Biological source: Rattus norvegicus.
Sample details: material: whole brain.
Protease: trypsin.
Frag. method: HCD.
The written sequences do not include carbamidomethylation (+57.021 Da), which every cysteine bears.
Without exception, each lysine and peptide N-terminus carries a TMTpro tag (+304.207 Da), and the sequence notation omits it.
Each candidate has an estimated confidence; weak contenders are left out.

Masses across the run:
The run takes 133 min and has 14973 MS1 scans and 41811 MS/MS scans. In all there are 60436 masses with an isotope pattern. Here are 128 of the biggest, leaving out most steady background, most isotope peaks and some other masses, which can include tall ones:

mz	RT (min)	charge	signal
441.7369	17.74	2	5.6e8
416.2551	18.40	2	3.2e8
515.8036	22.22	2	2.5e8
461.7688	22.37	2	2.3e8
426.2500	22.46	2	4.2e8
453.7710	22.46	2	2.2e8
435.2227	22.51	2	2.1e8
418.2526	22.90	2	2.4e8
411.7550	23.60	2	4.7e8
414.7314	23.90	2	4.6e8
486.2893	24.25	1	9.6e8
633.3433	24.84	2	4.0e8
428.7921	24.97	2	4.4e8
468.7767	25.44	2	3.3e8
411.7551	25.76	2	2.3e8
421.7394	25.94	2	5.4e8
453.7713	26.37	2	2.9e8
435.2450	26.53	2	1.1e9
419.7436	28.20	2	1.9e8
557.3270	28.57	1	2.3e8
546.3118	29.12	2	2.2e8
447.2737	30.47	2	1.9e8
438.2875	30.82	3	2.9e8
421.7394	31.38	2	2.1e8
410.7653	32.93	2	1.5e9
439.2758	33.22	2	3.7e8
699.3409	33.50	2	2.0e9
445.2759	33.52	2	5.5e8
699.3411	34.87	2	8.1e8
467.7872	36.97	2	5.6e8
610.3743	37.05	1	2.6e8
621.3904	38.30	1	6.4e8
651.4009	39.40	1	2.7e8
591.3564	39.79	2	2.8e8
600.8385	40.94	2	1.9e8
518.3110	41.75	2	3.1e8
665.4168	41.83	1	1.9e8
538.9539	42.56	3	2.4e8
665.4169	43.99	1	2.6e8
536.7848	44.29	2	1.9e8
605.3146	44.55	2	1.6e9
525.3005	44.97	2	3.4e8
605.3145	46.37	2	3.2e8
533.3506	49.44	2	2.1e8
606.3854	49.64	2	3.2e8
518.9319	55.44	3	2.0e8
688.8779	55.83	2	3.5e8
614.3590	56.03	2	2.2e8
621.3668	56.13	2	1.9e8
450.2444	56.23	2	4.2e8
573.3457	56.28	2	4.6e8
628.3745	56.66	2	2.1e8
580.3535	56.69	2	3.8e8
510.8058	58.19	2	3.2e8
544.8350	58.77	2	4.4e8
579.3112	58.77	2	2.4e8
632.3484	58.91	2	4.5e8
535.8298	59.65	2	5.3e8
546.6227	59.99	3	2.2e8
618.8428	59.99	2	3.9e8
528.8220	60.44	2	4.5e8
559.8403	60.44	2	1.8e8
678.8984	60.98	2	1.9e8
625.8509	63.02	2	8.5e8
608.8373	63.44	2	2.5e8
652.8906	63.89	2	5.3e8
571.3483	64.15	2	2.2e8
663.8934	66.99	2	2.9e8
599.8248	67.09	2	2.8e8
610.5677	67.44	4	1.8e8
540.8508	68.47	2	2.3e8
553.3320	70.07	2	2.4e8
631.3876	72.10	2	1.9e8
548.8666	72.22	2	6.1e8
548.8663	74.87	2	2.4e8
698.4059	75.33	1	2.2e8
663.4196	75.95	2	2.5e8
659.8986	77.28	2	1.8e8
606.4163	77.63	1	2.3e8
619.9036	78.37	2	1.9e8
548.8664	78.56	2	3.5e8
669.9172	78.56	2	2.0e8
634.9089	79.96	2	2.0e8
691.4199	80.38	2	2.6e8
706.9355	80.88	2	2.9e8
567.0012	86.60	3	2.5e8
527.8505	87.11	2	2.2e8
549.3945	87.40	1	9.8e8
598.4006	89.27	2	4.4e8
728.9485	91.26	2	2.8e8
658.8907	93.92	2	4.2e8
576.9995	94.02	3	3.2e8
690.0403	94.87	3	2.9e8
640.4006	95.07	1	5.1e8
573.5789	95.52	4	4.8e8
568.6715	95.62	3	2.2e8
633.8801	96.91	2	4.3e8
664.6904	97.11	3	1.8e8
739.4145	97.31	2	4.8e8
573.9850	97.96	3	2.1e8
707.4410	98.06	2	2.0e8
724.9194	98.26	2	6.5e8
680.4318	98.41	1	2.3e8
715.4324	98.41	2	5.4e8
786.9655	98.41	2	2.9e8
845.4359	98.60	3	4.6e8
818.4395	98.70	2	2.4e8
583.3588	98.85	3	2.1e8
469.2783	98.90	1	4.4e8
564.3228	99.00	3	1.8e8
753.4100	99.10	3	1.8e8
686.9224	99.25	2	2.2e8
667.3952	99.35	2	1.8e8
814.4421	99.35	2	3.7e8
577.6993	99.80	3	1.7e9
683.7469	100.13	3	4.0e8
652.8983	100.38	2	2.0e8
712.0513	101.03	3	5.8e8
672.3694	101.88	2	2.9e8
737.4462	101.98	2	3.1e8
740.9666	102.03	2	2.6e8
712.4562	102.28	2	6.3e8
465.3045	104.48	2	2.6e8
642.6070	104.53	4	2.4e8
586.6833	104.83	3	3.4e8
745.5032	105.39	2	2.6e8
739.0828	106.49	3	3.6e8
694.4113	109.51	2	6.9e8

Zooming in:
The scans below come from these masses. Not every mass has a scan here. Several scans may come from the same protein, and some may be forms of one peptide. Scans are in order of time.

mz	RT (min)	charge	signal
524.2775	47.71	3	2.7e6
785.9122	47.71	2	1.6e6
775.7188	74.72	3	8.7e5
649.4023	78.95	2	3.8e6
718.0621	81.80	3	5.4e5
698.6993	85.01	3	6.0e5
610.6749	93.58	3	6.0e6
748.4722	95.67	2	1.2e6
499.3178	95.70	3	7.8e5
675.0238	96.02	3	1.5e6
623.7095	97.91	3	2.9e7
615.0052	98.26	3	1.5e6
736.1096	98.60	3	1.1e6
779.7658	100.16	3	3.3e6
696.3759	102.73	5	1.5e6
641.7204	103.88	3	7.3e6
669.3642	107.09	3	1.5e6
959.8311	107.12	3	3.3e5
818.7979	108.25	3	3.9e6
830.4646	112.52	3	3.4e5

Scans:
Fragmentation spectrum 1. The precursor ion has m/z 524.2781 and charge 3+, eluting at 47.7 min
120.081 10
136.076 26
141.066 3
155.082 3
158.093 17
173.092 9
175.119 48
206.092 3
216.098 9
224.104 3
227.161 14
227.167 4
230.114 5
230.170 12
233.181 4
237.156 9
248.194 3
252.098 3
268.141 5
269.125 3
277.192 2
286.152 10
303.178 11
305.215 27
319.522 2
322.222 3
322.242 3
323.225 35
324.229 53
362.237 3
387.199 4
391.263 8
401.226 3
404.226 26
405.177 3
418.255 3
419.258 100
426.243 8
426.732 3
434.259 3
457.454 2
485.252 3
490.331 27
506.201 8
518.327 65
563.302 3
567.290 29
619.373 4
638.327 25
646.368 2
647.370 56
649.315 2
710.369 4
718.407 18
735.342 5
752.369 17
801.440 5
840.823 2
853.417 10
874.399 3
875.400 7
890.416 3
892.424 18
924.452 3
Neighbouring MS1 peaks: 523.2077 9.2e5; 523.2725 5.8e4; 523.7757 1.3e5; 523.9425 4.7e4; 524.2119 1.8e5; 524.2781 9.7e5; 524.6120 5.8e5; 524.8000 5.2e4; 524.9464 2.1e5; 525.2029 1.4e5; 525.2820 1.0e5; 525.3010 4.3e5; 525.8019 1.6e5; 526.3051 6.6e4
Rank 1: NVEATNAYTQR
Confidence: almost certain
Runners-up: -
Protein: Leucine zipper protein 1 (Luzp1, G3V7L9)
Assigned peaks: 136.076 [Y immonium] | 155.082 [int(AT-H2O)] | 158.093 [y1-NH3] | 173.092 [int(AT)] | 175.119 [y1] | 216.098 [int(TN)] | 230.114 [int(TQ)] | 286.152 [y2-NH3] | 303.178 [y2] | 305.215 [cleaved tag] | 387.199 [y3-NH3] | 391.263 [a1] | 404.226 [y3] | 419.258 [b1] | 490.331 [a2] | 518.327 [b2] | 567.290 [y4] | 619.373 [a3] | 638.327 [y5] | 647.370 [b3] | 718.407 [b4] | 735.342 [y6-NH3] | 752.369 [y6] | 801.440 [b5-H2O] | 853.417 [y7] | 924.452 [y8]

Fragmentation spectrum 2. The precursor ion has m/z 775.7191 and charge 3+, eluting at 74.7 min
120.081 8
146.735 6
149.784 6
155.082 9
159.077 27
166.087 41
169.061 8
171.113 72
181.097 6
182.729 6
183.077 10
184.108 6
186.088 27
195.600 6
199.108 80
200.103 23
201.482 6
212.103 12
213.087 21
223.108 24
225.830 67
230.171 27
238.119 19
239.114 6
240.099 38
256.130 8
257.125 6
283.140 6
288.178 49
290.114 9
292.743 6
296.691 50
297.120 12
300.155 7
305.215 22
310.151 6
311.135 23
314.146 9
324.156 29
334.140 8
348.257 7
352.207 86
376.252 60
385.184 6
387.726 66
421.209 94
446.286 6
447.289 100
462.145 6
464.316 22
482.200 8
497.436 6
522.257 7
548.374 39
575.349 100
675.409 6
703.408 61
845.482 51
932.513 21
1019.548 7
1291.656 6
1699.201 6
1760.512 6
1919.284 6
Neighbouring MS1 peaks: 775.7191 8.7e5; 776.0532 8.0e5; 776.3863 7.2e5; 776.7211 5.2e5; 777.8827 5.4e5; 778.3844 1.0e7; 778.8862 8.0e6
Rank 1: AAQQAASSSGQGQQAQTPTGF
Confidence: almost certain
Runners-up: -
Protein: Casein kinase I isoform alpha (Csnk1a1, P97633)
Assigned peaks: 120.081 [F immonium] | 166.087 [y1] | 223.108 [y2] | 238.119 [int(PTG-H2O)] | 256.130 [int(PTG)] | 300.155 [int(TPT)] | 305.215 [cleaved tag] | 314.146 [int(QGQ)] | 324.156 [y3] | 348.257 [a1] | 376.252 [b1] | 385.184 [int(GQQA)] | 421.209 [y4] | 447.289 [b2] | 522.257 [y5] | 575.349 [b3] | 675.409 [a4] | 703.408 [b4] | 845.482 [b6] | 932.513 [b7] | 1019.548 [b8] | 1291.656 [b11]

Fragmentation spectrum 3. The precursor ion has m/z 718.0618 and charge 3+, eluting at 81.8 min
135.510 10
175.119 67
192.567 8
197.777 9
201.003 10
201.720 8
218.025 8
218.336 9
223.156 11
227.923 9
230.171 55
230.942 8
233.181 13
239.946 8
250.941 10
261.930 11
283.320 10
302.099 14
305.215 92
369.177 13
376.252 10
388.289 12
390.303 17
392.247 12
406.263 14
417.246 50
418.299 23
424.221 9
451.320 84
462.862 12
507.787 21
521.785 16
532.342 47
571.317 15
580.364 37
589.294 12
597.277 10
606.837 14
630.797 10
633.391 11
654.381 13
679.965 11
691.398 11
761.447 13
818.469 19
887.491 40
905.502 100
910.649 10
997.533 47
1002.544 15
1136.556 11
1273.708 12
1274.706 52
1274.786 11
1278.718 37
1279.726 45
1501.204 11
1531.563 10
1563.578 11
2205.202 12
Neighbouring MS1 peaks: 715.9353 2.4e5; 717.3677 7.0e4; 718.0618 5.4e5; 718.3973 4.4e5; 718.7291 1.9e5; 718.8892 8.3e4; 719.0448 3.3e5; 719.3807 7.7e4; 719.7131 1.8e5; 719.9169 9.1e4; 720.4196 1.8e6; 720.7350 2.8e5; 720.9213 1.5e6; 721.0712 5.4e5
Rank 1: LNTQGSHLGSCIEK
Confidence: almost certain
Runners-up: -
Protein: SH3 domain-binding protein 5 (Sh3bp5l, A0A8I6B595)
Assigned peaks: 305.215 [cleaved tag] | 390.303 [a1] | 418.299 [b1] | 451.320 [y1] | 521.785 [b7^2+] | 532.342 [b2] | 580.364 [y2] | 606.837 [b9^2+] | 633.391 [b3] | 761.447 [b4] | 818.469 [b5] | 887.491 [b6-H2O] | 905.502 [b6] | 997.533 [y6]

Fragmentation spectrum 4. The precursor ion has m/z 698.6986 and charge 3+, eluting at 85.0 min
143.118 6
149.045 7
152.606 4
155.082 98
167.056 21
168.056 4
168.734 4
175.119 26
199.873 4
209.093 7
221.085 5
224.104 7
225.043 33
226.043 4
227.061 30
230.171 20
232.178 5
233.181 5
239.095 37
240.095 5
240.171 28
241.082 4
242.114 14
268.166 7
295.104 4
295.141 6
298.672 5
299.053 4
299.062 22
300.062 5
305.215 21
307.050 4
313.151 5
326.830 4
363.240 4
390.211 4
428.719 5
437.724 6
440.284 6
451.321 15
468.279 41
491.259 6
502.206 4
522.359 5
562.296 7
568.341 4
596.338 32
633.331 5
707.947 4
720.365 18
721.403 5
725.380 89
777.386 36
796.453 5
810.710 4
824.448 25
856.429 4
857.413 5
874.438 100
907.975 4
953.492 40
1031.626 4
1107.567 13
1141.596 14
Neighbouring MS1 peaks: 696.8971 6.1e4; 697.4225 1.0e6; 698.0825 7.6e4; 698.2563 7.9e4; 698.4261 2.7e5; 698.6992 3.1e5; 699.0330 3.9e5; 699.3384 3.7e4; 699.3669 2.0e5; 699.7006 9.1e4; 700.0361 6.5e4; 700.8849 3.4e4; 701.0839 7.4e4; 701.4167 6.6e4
Rank 1: YQEVEPGIPGSAATSQR
Confidence: almost certain
Runners-up: -
Protein: Splicing regulator ARVCF (Arvcf, B4F7F3)
Assigned peaks: 155.082 [int(PG)] | 175.119 [y1] | 224.104 [int(PGS-H2O)] | 242.114 [int(PGS)] | 268.166 [int(PGI)] | 305.215 [cleaved tag] | 313.151 [int(PGSA)] | 390.211 [y3] | 428.719 [y9-H2O^2+] | 437.724 [y9^2+] | 440.284 [a1] | 468.279 [b1] | 491.259 [y4] | 562.296 [y5] | 568.341 [a2] | 596.338 [b2] | 633.331 [y6] | 720.365 [y7] | 725.380 [b3] | 777.386 [y8] | 796.453 [a4] | 824.448 [b4] | 856.429 [y9-H2O] | 857.413 [y9-NH3] | 874.438 [y9] | 953.492 [b5] | 1107.567 [b7] | 1141.596 [y12]

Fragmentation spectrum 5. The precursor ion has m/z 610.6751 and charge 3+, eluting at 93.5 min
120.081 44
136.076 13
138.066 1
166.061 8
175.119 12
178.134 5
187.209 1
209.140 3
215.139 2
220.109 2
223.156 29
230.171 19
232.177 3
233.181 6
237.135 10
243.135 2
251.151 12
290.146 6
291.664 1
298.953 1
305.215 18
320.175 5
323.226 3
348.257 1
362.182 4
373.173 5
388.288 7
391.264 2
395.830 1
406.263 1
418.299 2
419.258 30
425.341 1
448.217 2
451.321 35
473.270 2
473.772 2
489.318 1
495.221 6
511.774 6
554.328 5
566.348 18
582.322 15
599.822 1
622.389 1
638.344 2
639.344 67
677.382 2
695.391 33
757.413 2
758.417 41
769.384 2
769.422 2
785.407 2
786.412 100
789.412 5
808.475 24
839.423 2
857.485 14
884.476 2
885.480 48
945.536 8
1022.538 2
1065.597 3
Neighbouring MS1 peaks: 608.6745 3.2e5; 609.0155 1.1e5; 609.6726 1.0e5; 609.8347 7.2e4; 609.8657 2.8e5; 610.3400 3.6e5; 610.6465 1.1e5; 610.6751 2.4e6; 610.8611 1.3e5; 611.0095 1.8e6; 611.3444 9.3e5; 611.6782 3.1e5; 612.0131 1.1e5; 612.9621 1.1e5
Rank 1: NYGFVHIEDK
Confidence: almost certain
Runners-up: -
Protein: RNA-binding protein 4B (Rbm4b, Q64LC9)
Assigned peaks: 120.081 [F immonium] | 136.076 [Y immonium] | 209.140 [int(VH-CO)] | 215.139 [int(IE-CO)] | 223.156 [int(HI-CO)] | 237.135 [int(VH)] | 243.135 [int(IE)] | 251.151 [int(HI)] | 305.215 [cleaved tag] | 391.264 [a1] | 419.258 [b1] | 451.321 [y1] | 473.270 [y5^2+] | 473.772 [y5^2+ isotope] | 495.221 [int(HIED)] | 511.774 [b6^2+] | 554.328 [a2] | 566.348 [y2] | 582.322 [b2] | 639.344 [b3] | 677.382 [y3-H2O] | 695.391 [y3] | 758.417 [a4] | 769.384 [b4-NH3] | 786.412 [b4] | 808.475 [y4] | 857.485 [a5] | 885.480 [b5] | 945.536 [y5] | 1022.538 [b6]

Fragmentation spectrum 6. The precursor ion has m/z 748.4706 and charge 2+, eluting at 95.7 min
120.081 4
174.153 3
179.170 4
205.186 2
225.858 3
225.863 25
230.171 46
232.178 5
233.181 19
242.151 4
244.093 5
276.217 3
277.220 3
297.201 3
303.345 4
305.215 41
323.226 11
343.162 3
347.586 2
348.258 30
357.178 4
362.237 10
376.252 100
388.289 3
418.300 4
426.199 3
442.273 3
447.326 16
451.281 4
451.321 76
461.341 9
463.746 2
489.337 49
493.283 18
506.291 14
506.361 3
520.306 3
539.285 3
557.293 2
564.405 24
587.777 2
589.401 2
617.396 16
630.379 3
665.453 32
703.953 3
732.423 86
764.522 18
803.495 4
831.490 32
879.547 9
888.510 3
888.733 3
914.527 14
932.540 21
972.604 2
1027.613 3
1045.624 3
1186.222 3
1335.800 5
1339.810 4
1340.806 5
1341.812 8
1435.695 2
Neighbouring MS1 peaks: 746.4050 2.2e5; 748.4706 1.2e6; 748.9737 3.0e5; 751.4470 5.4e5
Rank 1: AIQDVTIK
Confidence: almost certain
Runners-up: -
Protein: Ring finger protein 214 (Rnf214, D4A3V4)
Assigned peaks: 242.151 [int(IQ)] | 244.093 [int(QD)] | 305.215 [cleaved tag] | 343.162 [int(QDV)] | 348.258 [a1] | 357.178 [int(IQD)] | 376.252 [b1] | 451.321 [y1] | 461.341 [a2] | 489.337 [b2] | 564.405 [y2] | 589.401 [a3] | 617.396 [b3] | 665.453 [y3] | 732.423 [b4] | 764.522 [y4] | 803.495 [a5] | 831.490 [b5] | 879.547 [y5] | 914.527 [b6-H2O] | 932.540 [b6] | 1027.613 [b7-H2O] | 1045.624 [b7]

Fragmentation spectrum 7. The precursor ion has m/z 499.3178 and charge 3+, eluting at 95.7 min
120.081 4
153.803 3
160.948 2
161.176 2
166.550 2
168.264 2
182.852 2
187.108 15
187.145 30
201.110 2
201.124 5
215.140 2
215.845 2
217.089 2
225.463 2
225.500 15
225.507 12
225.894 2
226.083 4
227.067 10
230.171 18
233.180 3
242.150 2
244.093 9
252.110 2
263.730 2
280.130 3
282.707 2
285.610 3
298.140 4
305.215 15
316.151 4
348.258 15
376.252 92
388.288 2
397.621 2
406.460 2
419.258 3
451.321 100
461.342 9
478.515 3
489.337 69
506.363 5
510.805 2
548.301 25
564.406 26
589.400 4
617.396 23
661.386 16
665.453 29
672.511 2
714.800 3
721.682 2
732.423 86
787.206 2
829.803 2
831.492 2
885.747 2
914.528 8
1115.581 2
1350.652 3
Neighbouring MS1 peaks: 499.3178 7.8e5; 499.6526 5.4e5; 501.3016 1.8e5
The same neutral mass as scan 6, in a different charge state and at about the same time. Shared peaks include that scan's b1, b2, b3, b4, b5, y1, y2 and y3.
Rank 1: AIQDVTIK
Confidence: almost certain
Runners-up: -
Protein: Ring finger protein 214 (Rnf214, D4A3V4)
Assigned peaks: 187.145 [int(TI-CO)] | 201.124 [int(VT)] | 215.140 [int(TI)] | 242.150 [int(IQ)] | 244.093 [int(QD)] | 282.707 [y2^2+] | 298.140 [int(DVT-H2O)] | 305.215 [cleaved tag] | 316.151 [int(DVT)] | 348.258 [a1] | 376.252 [b1] | 451.321 [y1] | 461.342 [a2] | 489.337 [b2] | 564.406 [y2] | 589.400 [a3] | 617.396 [b3] | 665.453 [y3] | 732.423 [b4] | 831.492 [b5] | 914.528 [b6-H2O]

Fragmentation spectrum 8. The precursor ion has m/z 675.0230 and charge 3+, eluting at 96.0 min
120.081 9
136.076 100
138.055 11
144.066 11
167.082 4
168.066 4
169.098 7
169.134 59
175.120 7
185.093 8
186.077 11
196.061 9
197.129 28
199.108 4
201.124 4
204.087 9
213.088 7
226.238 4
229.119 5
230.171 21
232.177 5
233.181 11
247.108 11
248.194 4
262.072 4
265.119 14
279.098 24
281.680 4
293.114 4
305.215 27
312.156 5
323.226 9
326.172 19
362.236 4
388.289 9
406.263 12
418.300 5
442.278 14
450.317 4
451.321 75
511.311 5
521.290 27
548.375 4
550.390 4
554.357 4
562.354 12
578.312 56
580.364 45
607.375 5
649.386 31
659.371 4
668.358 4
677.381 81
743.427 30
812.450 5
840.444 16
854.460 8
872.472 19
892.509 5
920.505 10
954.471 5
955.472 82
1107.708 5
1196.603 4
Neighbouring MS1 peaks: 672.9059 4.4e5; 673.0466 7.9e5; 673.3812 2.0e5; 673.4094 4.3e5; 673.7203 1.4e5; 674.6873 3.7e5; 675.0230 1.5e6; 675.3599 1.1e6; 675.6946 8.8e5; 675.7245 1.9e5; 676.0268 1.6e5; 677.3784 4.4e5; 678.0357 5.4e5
Rank 1: TDGVYDPVEYEK
Confidence: almost certain
Runners-up: -
Protein: Alpha-aminoadipic semialdehyde synthase, mitochondrial (Aass, A2VCW9)
Assigned peaks: 136.076 [Y immonium] | 169.134 [int(PV-CO)] | 185.093 [int(DP-CO)] | 197.129 [int(PV)] | 201.124 [int(VE-CO)] | 213.088 [int(DP)] | 229.119 [int(VE)] | 265.119 [int(EY-CO)] | 279.098 [int(YD)] | 281.680 [y2-H2O^2+] | 293.114 [int(EY)] | 305.215 [cleaved tag] | 312.156 [int(DPV)] | 326.172 [int(PVE)] | 406.263 [b1] | 451.321 [y1] | 521.290 [b2] | 562.354 [y2-H2O] | 578.312 [b3] | 580.364 [y2] | 649.386 [a4] | 659.371 [b4-H2O] | 677.381 [b4] | 743.427 [y3] | 812.450 [a5] | 840.444 [b5] | 854.460 [y4-H2O] | 872.472 [y4] | 955.472 [b6]

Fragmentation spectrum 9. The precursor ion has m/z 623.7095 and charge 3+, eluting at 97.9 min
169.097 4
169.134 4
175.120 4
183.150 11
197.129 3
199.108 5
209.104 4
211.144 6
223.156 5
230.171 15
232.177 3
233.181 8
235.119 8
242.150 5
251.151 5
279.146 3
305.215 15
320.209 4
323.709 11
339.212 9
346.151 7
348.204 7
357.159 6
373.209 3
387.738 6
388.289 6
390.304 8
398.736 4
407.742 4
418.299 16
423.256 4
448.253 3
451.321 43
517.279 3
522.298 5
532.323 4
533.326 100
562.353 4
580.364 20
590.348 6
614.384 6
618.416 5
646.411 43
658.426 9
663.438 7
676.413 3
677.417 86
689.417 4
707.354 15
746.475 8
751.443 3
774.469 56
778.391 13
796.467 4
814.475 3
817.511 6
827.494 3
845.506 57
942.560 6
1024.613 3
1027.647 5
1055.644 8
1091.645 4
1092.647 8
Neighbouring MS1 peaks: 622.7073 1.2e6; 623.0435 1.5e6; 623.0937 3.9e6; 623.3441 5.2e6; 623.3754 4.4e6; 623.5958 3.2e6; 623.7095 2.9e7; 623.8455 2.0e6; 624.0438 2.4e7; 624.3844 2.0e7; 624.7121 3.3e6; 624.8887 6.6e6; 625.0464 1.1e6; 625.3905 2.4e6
Rank 1: LDIQAPLHPEK
Confidence: almost certain
Runners-up: -
Protein: Mitochondrial disaggregase (Clpb, Q9WTT2)
Assigned peaks: 169.097 [int(AP)] | 183.150 [int(PL-CO)] | 211.144 [int(PL)] | 223.156 [int(LH-CO)] | 235.119 [int(HP)] | 242.150 [int(IQ)] | 251.151 [int(LH)] | 305.215 [cleaved tag] | 339.212 [y3^2+] | 348.204 [int(PLH)] | 390.304 [a1] | 398.736 [y4-H2O^2+] | 407.742 [y4^2+] | 418.299 [b1] | 451.321 [y1] | 533.326 [b2] | 562.353 [y2-H2O] | 580.364 [y2] | 618.416 [a3] | 646.411 [b3] | 677.417 [y3] | 746.475 [a4] | 774.469 [b4] | 796.467 [y4-H2O] | 814.475 [y4] | 817.511 [a5] | 827.494 [b5-H2O] | 845.506 [b5] | 942.560 [b6] | 1024.613 [y6] | 1027.647 [a7] | 1055.644 [b7]

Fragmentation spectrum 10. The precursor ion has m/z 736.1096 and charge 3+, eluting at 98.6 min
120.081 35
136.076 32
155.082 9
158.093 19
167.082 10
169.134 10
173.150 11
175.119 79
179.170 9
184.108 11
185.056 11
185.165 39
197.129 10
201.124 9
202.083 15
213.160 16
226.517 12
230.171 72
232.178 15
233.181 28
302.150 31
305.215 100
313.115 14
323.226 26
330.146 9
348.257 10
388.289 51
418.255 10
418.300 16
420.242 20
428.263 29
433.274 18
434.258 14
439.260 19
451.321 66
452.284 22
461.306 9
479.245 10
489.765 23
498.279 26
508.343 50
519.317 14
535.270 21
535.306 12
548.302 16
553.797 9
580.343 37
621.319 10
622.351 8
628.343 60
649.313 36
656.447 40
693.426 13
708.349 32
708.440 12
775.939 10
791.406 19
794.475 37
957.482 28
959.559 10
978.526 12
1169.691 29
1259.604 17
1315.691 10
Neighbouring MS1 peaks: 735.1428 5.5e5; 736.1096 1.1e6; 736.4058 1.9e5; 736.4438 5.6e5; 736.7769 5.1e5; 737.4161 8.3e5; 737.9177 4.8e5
Rank 1: QDGKPISTDVIVLGR
Confidence: highly likely
Runners-up: -
Protein: Immunoglobulin superfamily, DCC subclass, member 4 (Igdcc4, A0ABK0LS12)
Assigned peaks: 158.093 [y1-NH3] | 175.119 [y1] | 305.215 [cleaved tag] | 433.274 [b1] | 519.317 [b4^2+] | 548.302 [b2] | 656.447 [y6] | 775.939 [b9^2+] | 959.559 [y9] | 1169.691 [y11]

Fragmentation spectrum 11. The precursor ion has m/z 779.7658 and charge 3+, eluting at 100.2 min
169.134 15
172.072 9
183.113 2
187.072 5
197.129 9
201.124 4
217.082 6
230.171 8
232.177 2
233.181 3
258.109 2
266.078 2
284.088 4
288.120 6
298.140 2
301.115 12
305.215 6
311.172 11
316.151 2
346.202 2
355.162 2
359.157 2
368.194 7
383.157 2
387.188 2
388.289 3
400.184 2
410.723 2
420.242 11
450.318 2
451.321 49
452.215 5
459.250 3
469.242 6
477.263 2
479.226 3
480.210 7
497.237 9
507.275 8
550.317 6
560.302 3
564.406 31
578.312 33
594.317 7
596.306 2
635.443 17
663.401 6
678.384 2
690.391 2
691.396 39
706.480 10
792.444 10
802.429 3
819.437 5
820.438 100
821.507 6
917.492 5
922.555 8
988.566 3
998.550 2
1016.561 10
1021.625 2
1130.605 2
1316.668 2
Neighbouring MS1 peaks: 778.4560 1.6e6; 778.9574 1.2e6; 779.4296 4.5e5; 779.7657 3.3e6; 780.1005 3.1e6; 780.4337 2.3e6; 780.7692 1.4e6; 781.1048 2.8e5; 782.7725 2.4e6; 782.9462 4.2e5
Rank 1: DSALEPVNGEVTDAALK
Confidence: almost certain
Runners-up: -
Protein: Family with sequence similarity 169, member A (Fam169a, A0A8I6G2A6)
Assigned peaks: 169.134 [int(PV-CO)] | 172.072 [int(NG)] | 183.113 [int(VT-H2O)] | 187.072 [int(GE)] | 197.129 [int(PV)] | 201.124 [int(VT)] | 217.082 [int(TD)] | 258.109 [int(DAA)] | 288.120 [int(TDA)] | 298.140 [int(VTD-H2O)] | 301.115 [int(NGE)] | 305.215 [cleaved tag] | 311.172 [int(PVN)] | 316.151 [int(VTD)] | 359.157 [int(TDAA)] | 368.194 [int(PVNG)] | 387.188 [int(GEVT)] | 400.184 [int(VNGE)] | 420.242 [b1] | 451.321 [y1] | 497.237 [int(PVNGE)] | 507.275 [b2] | 550.317 [a3] | 560.302 [b3-H2O] | 564.406 [y2] | 578.312 [b3] | 596.306 [int(PVNGEV)] | 635.443 [y3] | 663.401 [a4] | 691.396 [b4] | 706.480 [y4] | 792.444 [a5] | 802.429 [b5-H2O] | 820.438 [b5] | 821.507 [y5] | 917.492 [b6] | 922.555 [y6] | 988.566 [a7] | 998.550 [b7-H2O] | 1016.561 [b7] | 1021.625 [y7] | 1130.605 [b8] | 1316.668 [b10]

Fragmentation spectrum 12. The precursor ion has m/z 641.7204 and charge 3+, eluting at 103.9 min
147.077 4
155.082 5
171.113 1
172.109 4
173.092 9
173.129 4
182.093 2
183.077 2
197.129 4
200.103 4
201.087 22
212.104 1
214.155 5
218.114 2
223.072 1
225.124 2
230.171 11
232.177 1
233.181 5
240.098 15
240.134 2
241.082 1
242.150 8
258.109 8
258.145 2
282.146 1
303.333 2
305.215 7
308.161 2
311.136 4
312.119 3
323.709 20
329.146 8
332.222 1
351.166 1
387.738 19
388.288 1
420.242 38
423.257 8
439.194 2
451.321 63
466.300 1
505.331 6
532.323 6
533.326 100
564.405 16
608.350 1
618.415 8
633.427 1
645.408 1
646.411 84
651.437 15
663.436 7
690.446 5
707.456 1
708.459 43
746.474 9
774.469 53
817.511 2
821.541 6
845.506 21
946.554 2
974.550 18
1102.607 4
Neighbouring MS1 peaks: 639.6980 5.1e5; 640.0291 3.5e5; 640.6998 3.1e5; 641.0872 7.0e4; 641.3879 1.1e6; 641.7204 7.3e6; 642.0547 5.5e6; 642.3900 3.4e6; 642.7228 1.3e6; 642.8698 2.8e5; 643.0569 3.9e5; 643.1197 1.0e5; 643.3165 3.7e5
Rank 1: DLLQAEQLGSLK
Confidence: almost certain
Runners-up: -
Protein: Nuclear pore complex protein Nup133 (Nup133, D3Z8B2)
Assigned peaks: 171.113 [int(LG)] | 172.109 [int(QA-CO)] | 173.092 [int(AE-CO)] | 183.077 [int(AE-H2O)] | 200.103 [int(QA)] | 201.087 [int(AE)] | 214.155 [int(LQ-CO)] | 240.098 [int(EQ-H2O)] | 240.134 [int(LGS-H2O)] | 242.150 [int(LQ)] | 258.109 [int(EQ)] | 258.145 [int(LGS)] | 305.215 [cleaved tag] | 311.136 [int(QAE-H2O)] | 329.146 [int(QAE)] | 420.242 [b1] | 451.321 [y1] | 466.300 [y6-H2O^2+] | 505.331 [a2] | 533.326 [b2] | 564.405 [y2] | 618.415 [a3] | 633.427 [y3-H2O] | 646.411 [b3] | 651.437 [y3] | 690.446 [y4-H2O] | 708.459 [y4] | 746.474 [a4] | 774.469 [b4] | 817.511 [a5] | 821.541 [y5] | 845.506 [b5] | 946.554 [a6] | 974.550 [b6] | 1102.607 [b7]

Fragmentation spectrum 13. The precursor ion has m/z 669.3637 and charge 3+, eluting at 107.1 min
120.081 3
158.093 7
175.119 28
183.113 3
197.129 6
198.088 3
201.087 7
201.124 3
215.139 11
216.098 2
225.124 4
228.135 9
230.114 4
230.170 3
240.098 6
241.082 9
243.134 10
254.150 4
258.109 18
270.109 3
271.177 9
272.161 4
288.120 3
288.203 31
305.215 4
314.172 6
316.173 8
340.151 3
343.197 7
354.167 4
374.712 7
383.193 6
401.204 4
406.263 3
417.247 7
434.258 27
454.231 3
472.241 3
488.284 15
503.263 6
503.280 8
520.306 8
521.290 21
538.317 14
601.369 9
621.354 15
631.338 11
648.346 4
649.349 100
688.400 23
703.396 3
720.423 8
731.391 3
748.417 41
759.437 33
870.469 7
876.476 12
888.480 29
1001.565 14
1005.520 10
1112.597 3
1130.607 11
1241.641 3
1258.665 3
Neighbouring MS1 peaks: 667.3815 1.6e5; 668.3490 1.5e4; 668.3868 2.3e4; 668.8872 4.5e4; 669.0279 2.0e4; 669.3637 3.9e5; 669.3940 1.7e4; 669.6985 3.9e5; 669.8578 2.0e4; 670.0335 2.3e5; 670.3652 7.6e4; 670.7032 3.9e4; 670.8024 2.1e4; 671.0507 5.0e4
Rank 1: ESQVQELEASLAELR
Confidence: almost certain
Runners-up: -
Protein: Golgin subfamily A member 2 (Golga2, Q62839)
Assigned peaks: 158.093 [y1-NH3] | 175.119 [y1] | 183.113 [int(SL-H2O)] | 198.088 [int(SQ-H2O)] | 201.087 [int(EA)] | 201.124 [int(SL)] | 215.139 [int(EL-CO)] | 216.098 [int(SQ)] | 225.124 [int(EL-H2O)] | 228.135 [int(QV)] | 230.114 [int(QE-CO)] | 240.098 [int(QE-H2O)] | 243.134 [int(EL)] | 254.150 [int(ASL-H2O)] | 258.109 [int(QE)] | 270.109 [int(EAS-H2O)] | 271.177 [y2-NH3] | 272.161 [int(ASL)] | 288.120 [int(EAS)] | 288.203 [y2] | 305.215 [cleaved tag] | 314.172 [int(LEA)] | 343.197 [int(ASLA)] | 401.204 [int(LEAS)] | 406.263 [a1] | 417.247 [y3] | 434.258 [b1] | 488.284 [y4] | 503.280 [b2-H2O] | 521.290 [b2] | 601.369 [y5] | 621.354 [a3] | 631.338 [b3-H2O] | 649.349 [b3] | 688.400 [y6] | 720.423 [a4] | 731.391 [b4-NH3] | 748.417 [b4] | 759.437 [y7] | 870.469 [y8-H2O] | 876.476 [b5] | 888.480 [y8] | 1001.565 [y9] | 1005.520 [b6] | 1112.597 [y10-H2O] | 1130.607 [y10] | 1241.641 [y11-NH3] | 1258.665 [y11]

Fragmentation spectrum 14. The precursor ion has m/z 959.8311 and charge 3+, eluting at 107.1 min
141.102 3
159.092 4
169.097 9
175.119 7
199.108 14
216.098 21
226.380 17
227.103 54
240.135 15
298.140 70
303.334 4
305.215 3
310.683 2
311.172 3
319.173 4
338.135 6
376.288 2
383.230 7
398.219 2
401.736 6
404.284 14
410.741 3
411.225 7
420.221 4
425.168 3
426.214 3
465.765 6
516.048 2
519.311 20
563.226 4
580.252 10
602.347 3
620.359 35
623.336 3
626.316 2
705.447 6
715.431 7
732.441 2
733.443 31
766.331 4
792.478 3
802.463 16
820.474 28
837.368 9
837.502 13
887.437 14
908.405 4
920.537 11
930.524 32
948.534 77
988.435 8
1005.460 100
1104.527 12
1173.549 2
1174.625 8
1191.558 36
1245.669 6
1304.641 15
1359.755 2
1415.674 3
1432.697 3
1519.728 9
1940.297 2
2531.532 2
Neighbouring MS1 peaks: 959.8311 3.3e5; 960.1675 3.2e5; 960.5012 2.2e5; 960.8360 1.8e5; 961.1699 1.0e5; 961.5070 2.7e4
Rank 1: VDTLSQPEALSQISVPAAWCTSGR
Confidence: almost certain
Runners-up: -
Protein: N-terminal EF-hand calcium-binding protein 2 (Necab2, F1LQY6)
Assigned peaks: 141.102 [int(PA-CO)] | 159.092 [W immonium] | 169.097 [int(PA)] | 175.119 [y1] | 199.108 [int(PE-CO)] | 216.098 [int(SQ)] | 227.103 [int(PE)] | 240.135 [int(PAA)] | 298.140 [int(PEA)] | 305.215 [cleaved tag] | 319.173 [y3] | 376.288 [a1] | 404.284 [b1] | 411.225 [int(PEAL)] | 420.221 [y4] | 426.214 [int(PAAW)] | 519.311 [b2] | 563.226 [y5-NH3] | 580.252 [y5] | 602.347 [b3-H2O] | 620.359 [b3] | 626.316 [int(PEALSQ)] | 705.447 [a4] | 715.431 [b4-H2O] | 733.443 [b4] | 766.331 [y6] | 792.478 [a5] | 802.463 [b5-H2O] | 820.474 [b5] | 837.368 [y7] | 908.405 [y8] | 920.537 [a6] | 930.524 [b6-H2O] | 948.534 [b6] | 988.435 [y9-NH3] | 1005.460 [y9] | 1104.527 [y10] | 1173.549 [y11-H2O] | 1174.625 [b8] | 1191.558 [y11] | 1245.669 [b9] | 1304.641 [y12] | 1415.674 [y13-NH3] | 1432.697 [y13] | 1519.728 [y14]

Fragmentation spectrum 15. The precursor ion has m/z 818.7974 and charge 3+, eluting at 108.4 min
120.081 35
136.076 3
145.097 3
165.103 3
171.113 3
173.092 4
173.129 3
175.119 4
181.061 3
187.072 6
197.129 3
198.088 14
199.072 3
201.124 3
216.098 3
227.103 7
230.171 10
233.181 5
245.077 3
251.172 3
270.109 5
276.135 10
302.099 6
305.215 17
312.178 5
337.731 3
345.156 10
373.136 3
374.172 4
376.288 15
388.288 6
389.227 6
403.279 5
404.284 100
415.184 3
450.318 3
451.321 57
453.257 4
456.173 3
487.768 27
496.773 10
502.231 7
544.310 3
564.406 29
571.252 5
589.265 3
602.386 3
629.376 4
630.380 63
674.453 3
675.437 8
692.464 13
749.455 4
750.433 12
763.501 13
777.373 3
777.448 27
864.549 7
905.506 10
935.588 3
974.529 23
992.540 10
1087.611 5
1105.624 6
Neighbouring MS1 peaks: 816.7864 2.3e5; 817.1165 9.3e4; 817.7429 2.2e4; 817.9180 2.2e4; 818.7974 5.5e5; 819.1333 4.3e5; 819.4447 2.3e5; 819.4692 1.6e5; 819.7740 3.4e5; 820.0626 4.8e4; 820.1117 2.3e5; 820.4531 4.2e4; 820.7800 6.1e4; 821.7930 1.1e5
Rank 1: VPEFQSLIGEDATAQLK
Confidence: almost certain
Runners-up: -
Protein: Mannose-6-phosphate isomerase (Mpi, Q68FX1)
Assigned peaks: 120.081 [F immonium] | 145.097 [int(AT-CO)] | 171.113 [int(IG)] | 173.092 [int(AT)] | 173.129 [int(SL-CO)] | 187.072 [int(GE)] | 198.088 [int(QS-H2O)] | 201.124 [int(SL)] | 216.098 [int(QS)] | 227.103 [int(PE)] | 245.077 [int(ED)] | 276.135 [int(FQ)] | 302.099 [int(GED)] | 305.215 [cleaved tag] | 373.136 [int(GEDA)] | 374.172 [int(PEF)] | 376.288 [a1] | 404.284 [b1] | 415.184 [int(IGED)] | 451.321 [y1] | 502.231 [int(PEFQ)] | 564.406 [y2] | 589.265 [int(PEFQS)] | 602.386 [a3] | 630.380 [b3] | 674.453 [y3-H2O] | 675.437 [y3-NH3] | 692.464 [y3] | 749.455 [a4] | 763.501 [y4] | 777.448 [b4] | 864.549 [y5] | 905.506 [b5] | 935.588 [y6] | 974.529 [b6-H2O] | 992.540 [b6] | 1087.611 [b7-H2O] | 1105.624 [b7]

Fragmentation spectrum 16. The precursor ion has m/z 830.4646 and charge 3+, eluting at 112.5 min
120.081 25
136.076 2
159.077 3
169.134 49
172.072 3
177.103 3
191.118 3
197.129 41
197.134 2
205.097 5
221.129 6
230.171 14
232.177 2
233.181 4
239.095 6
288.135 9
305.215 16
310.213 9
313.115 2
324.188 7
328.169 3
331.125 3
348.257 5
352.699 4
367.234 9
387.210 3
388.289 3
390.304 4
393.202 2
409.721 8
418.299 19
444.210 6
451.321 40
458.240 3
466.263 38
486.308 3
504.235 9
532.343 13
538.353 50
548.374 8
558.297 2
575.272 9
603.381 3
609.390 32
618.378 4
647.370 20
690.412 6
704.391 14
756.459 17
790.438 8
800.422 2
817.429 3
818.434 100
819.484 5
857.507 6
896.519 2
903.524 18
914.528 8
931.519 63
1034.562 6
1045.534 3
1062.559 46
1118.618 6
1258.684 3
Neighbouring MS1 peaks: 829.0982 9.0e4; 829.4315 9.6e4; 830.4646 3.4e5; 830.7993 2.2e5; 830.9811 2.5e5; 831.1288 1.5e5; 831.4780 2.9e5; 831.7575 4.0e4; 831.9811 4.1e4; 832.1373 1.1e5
Rank 1: LNDGNLMPVLGFGTFASK
Confidence: almost certain
Runners-up: -
Protein: Aldo-keto reductase family 1 member C15 (Akr1c15, D3ZF77)
Assigned peaks: 120.081 [F immonium] | 159.077 [int(GT)] | 169.134 [int(PV-CO)] | 172.072 [int(GN)] | 177.103 [int(GF-CO)] | 197.129 [int(PV)] | 205.097 [int(GF)] | 305.215 [cleaved tag] | 310.213 [int(PVL)] | 328.169 [int(MPV)] | 367.234 [int(PVLG)] | 390.304 [a1] | 418.299 [b1] | 451.321 [y1] | 532.343 [b2] | 538.353 [y2] | 609.390 [y3] | 647.370 [b3] | 704.391 [b4] | 756.459 [y4] | 790.438 [a5] | 800.422 [b5-H2O] | 818.434 [b5] | 857.507 [y5] | 896.519 [y6-H2O] | 903.524 [a6] | 914.528 [y6] | 931.519 [b6] | 1034.562 [a7] | 1045.534 [b7-NH3] | 1062.559 [b7] | 1118.618 [y8] | 1258.684 [b9]

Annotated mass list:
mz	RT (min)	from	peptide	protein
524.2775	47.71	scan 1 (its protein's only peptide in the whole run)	NVEATNAYTQR	Luzp1 (rests on one peptide)
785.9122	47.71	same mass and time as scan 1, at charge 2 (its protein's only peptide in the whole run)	NVEATNAYTQR	Luzp1 (rests on one peptide)
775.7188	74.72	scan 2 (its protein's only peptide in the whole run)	AAQQAASSSGQGQQAQTPTGF	Csnk1a1 (rests on one peptide)
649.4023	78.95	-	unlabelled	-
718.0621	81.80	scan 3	LNTQGSHLGSCIEK	Sh3bp5l
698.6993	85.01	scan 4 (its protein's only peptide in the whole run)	YQEVEPGIPGSAATSQR	Arvcf (rests on one peptide)
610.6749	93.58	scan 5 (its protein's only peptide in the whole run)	NYGFVHIEDK	Rbm4b (rests on one peptide)
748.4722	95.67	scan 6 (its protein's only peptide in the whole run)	AIQDVTIK	Rnf214 (rests on one peptide)
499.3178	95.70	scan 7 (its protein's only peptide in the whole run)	AIQDVTIK	Rnf214 (rests on one peptide)
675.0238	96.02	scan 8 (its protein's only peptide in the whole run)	TDGVYDPVEYEK	Aass (rests on one peptide)
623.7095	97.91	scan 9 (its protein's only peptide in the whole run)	LDIQAPLHPEK	Clpb (rests on one peptide)
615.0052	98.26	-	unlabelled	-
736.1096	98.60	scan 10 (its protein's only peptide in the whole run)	QDGKPISTDVIVLGR	Igdcc4 (rests on one peptide)
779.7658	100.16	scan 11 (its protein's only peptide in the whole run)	DSALEPVNGEVTDAALK	Fam169a (rests on one peptide)
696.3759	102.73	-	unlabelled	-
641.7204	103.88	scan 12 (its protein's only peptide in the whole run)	DLLQAEQLGSLK	Nup133 (rests on one peptide)
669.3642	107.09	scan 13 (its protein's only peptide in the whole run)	ESQVQELEASLAELR	Golga2 (rests on one peptide)
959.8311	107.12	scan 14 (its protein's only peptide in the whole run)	VDTLSQPEALSQISVPAAWCTSGR	Necab2 (rests on one peptide)
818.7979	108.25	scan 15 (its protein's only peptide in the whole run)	VPEFQSLIGEDATAQLK	Mpi (rests on one peptide)
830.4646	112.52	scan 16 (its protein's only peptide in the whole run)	LNDGNLMPVLGFGTFASK	Akr1c15 (rests on one peptide)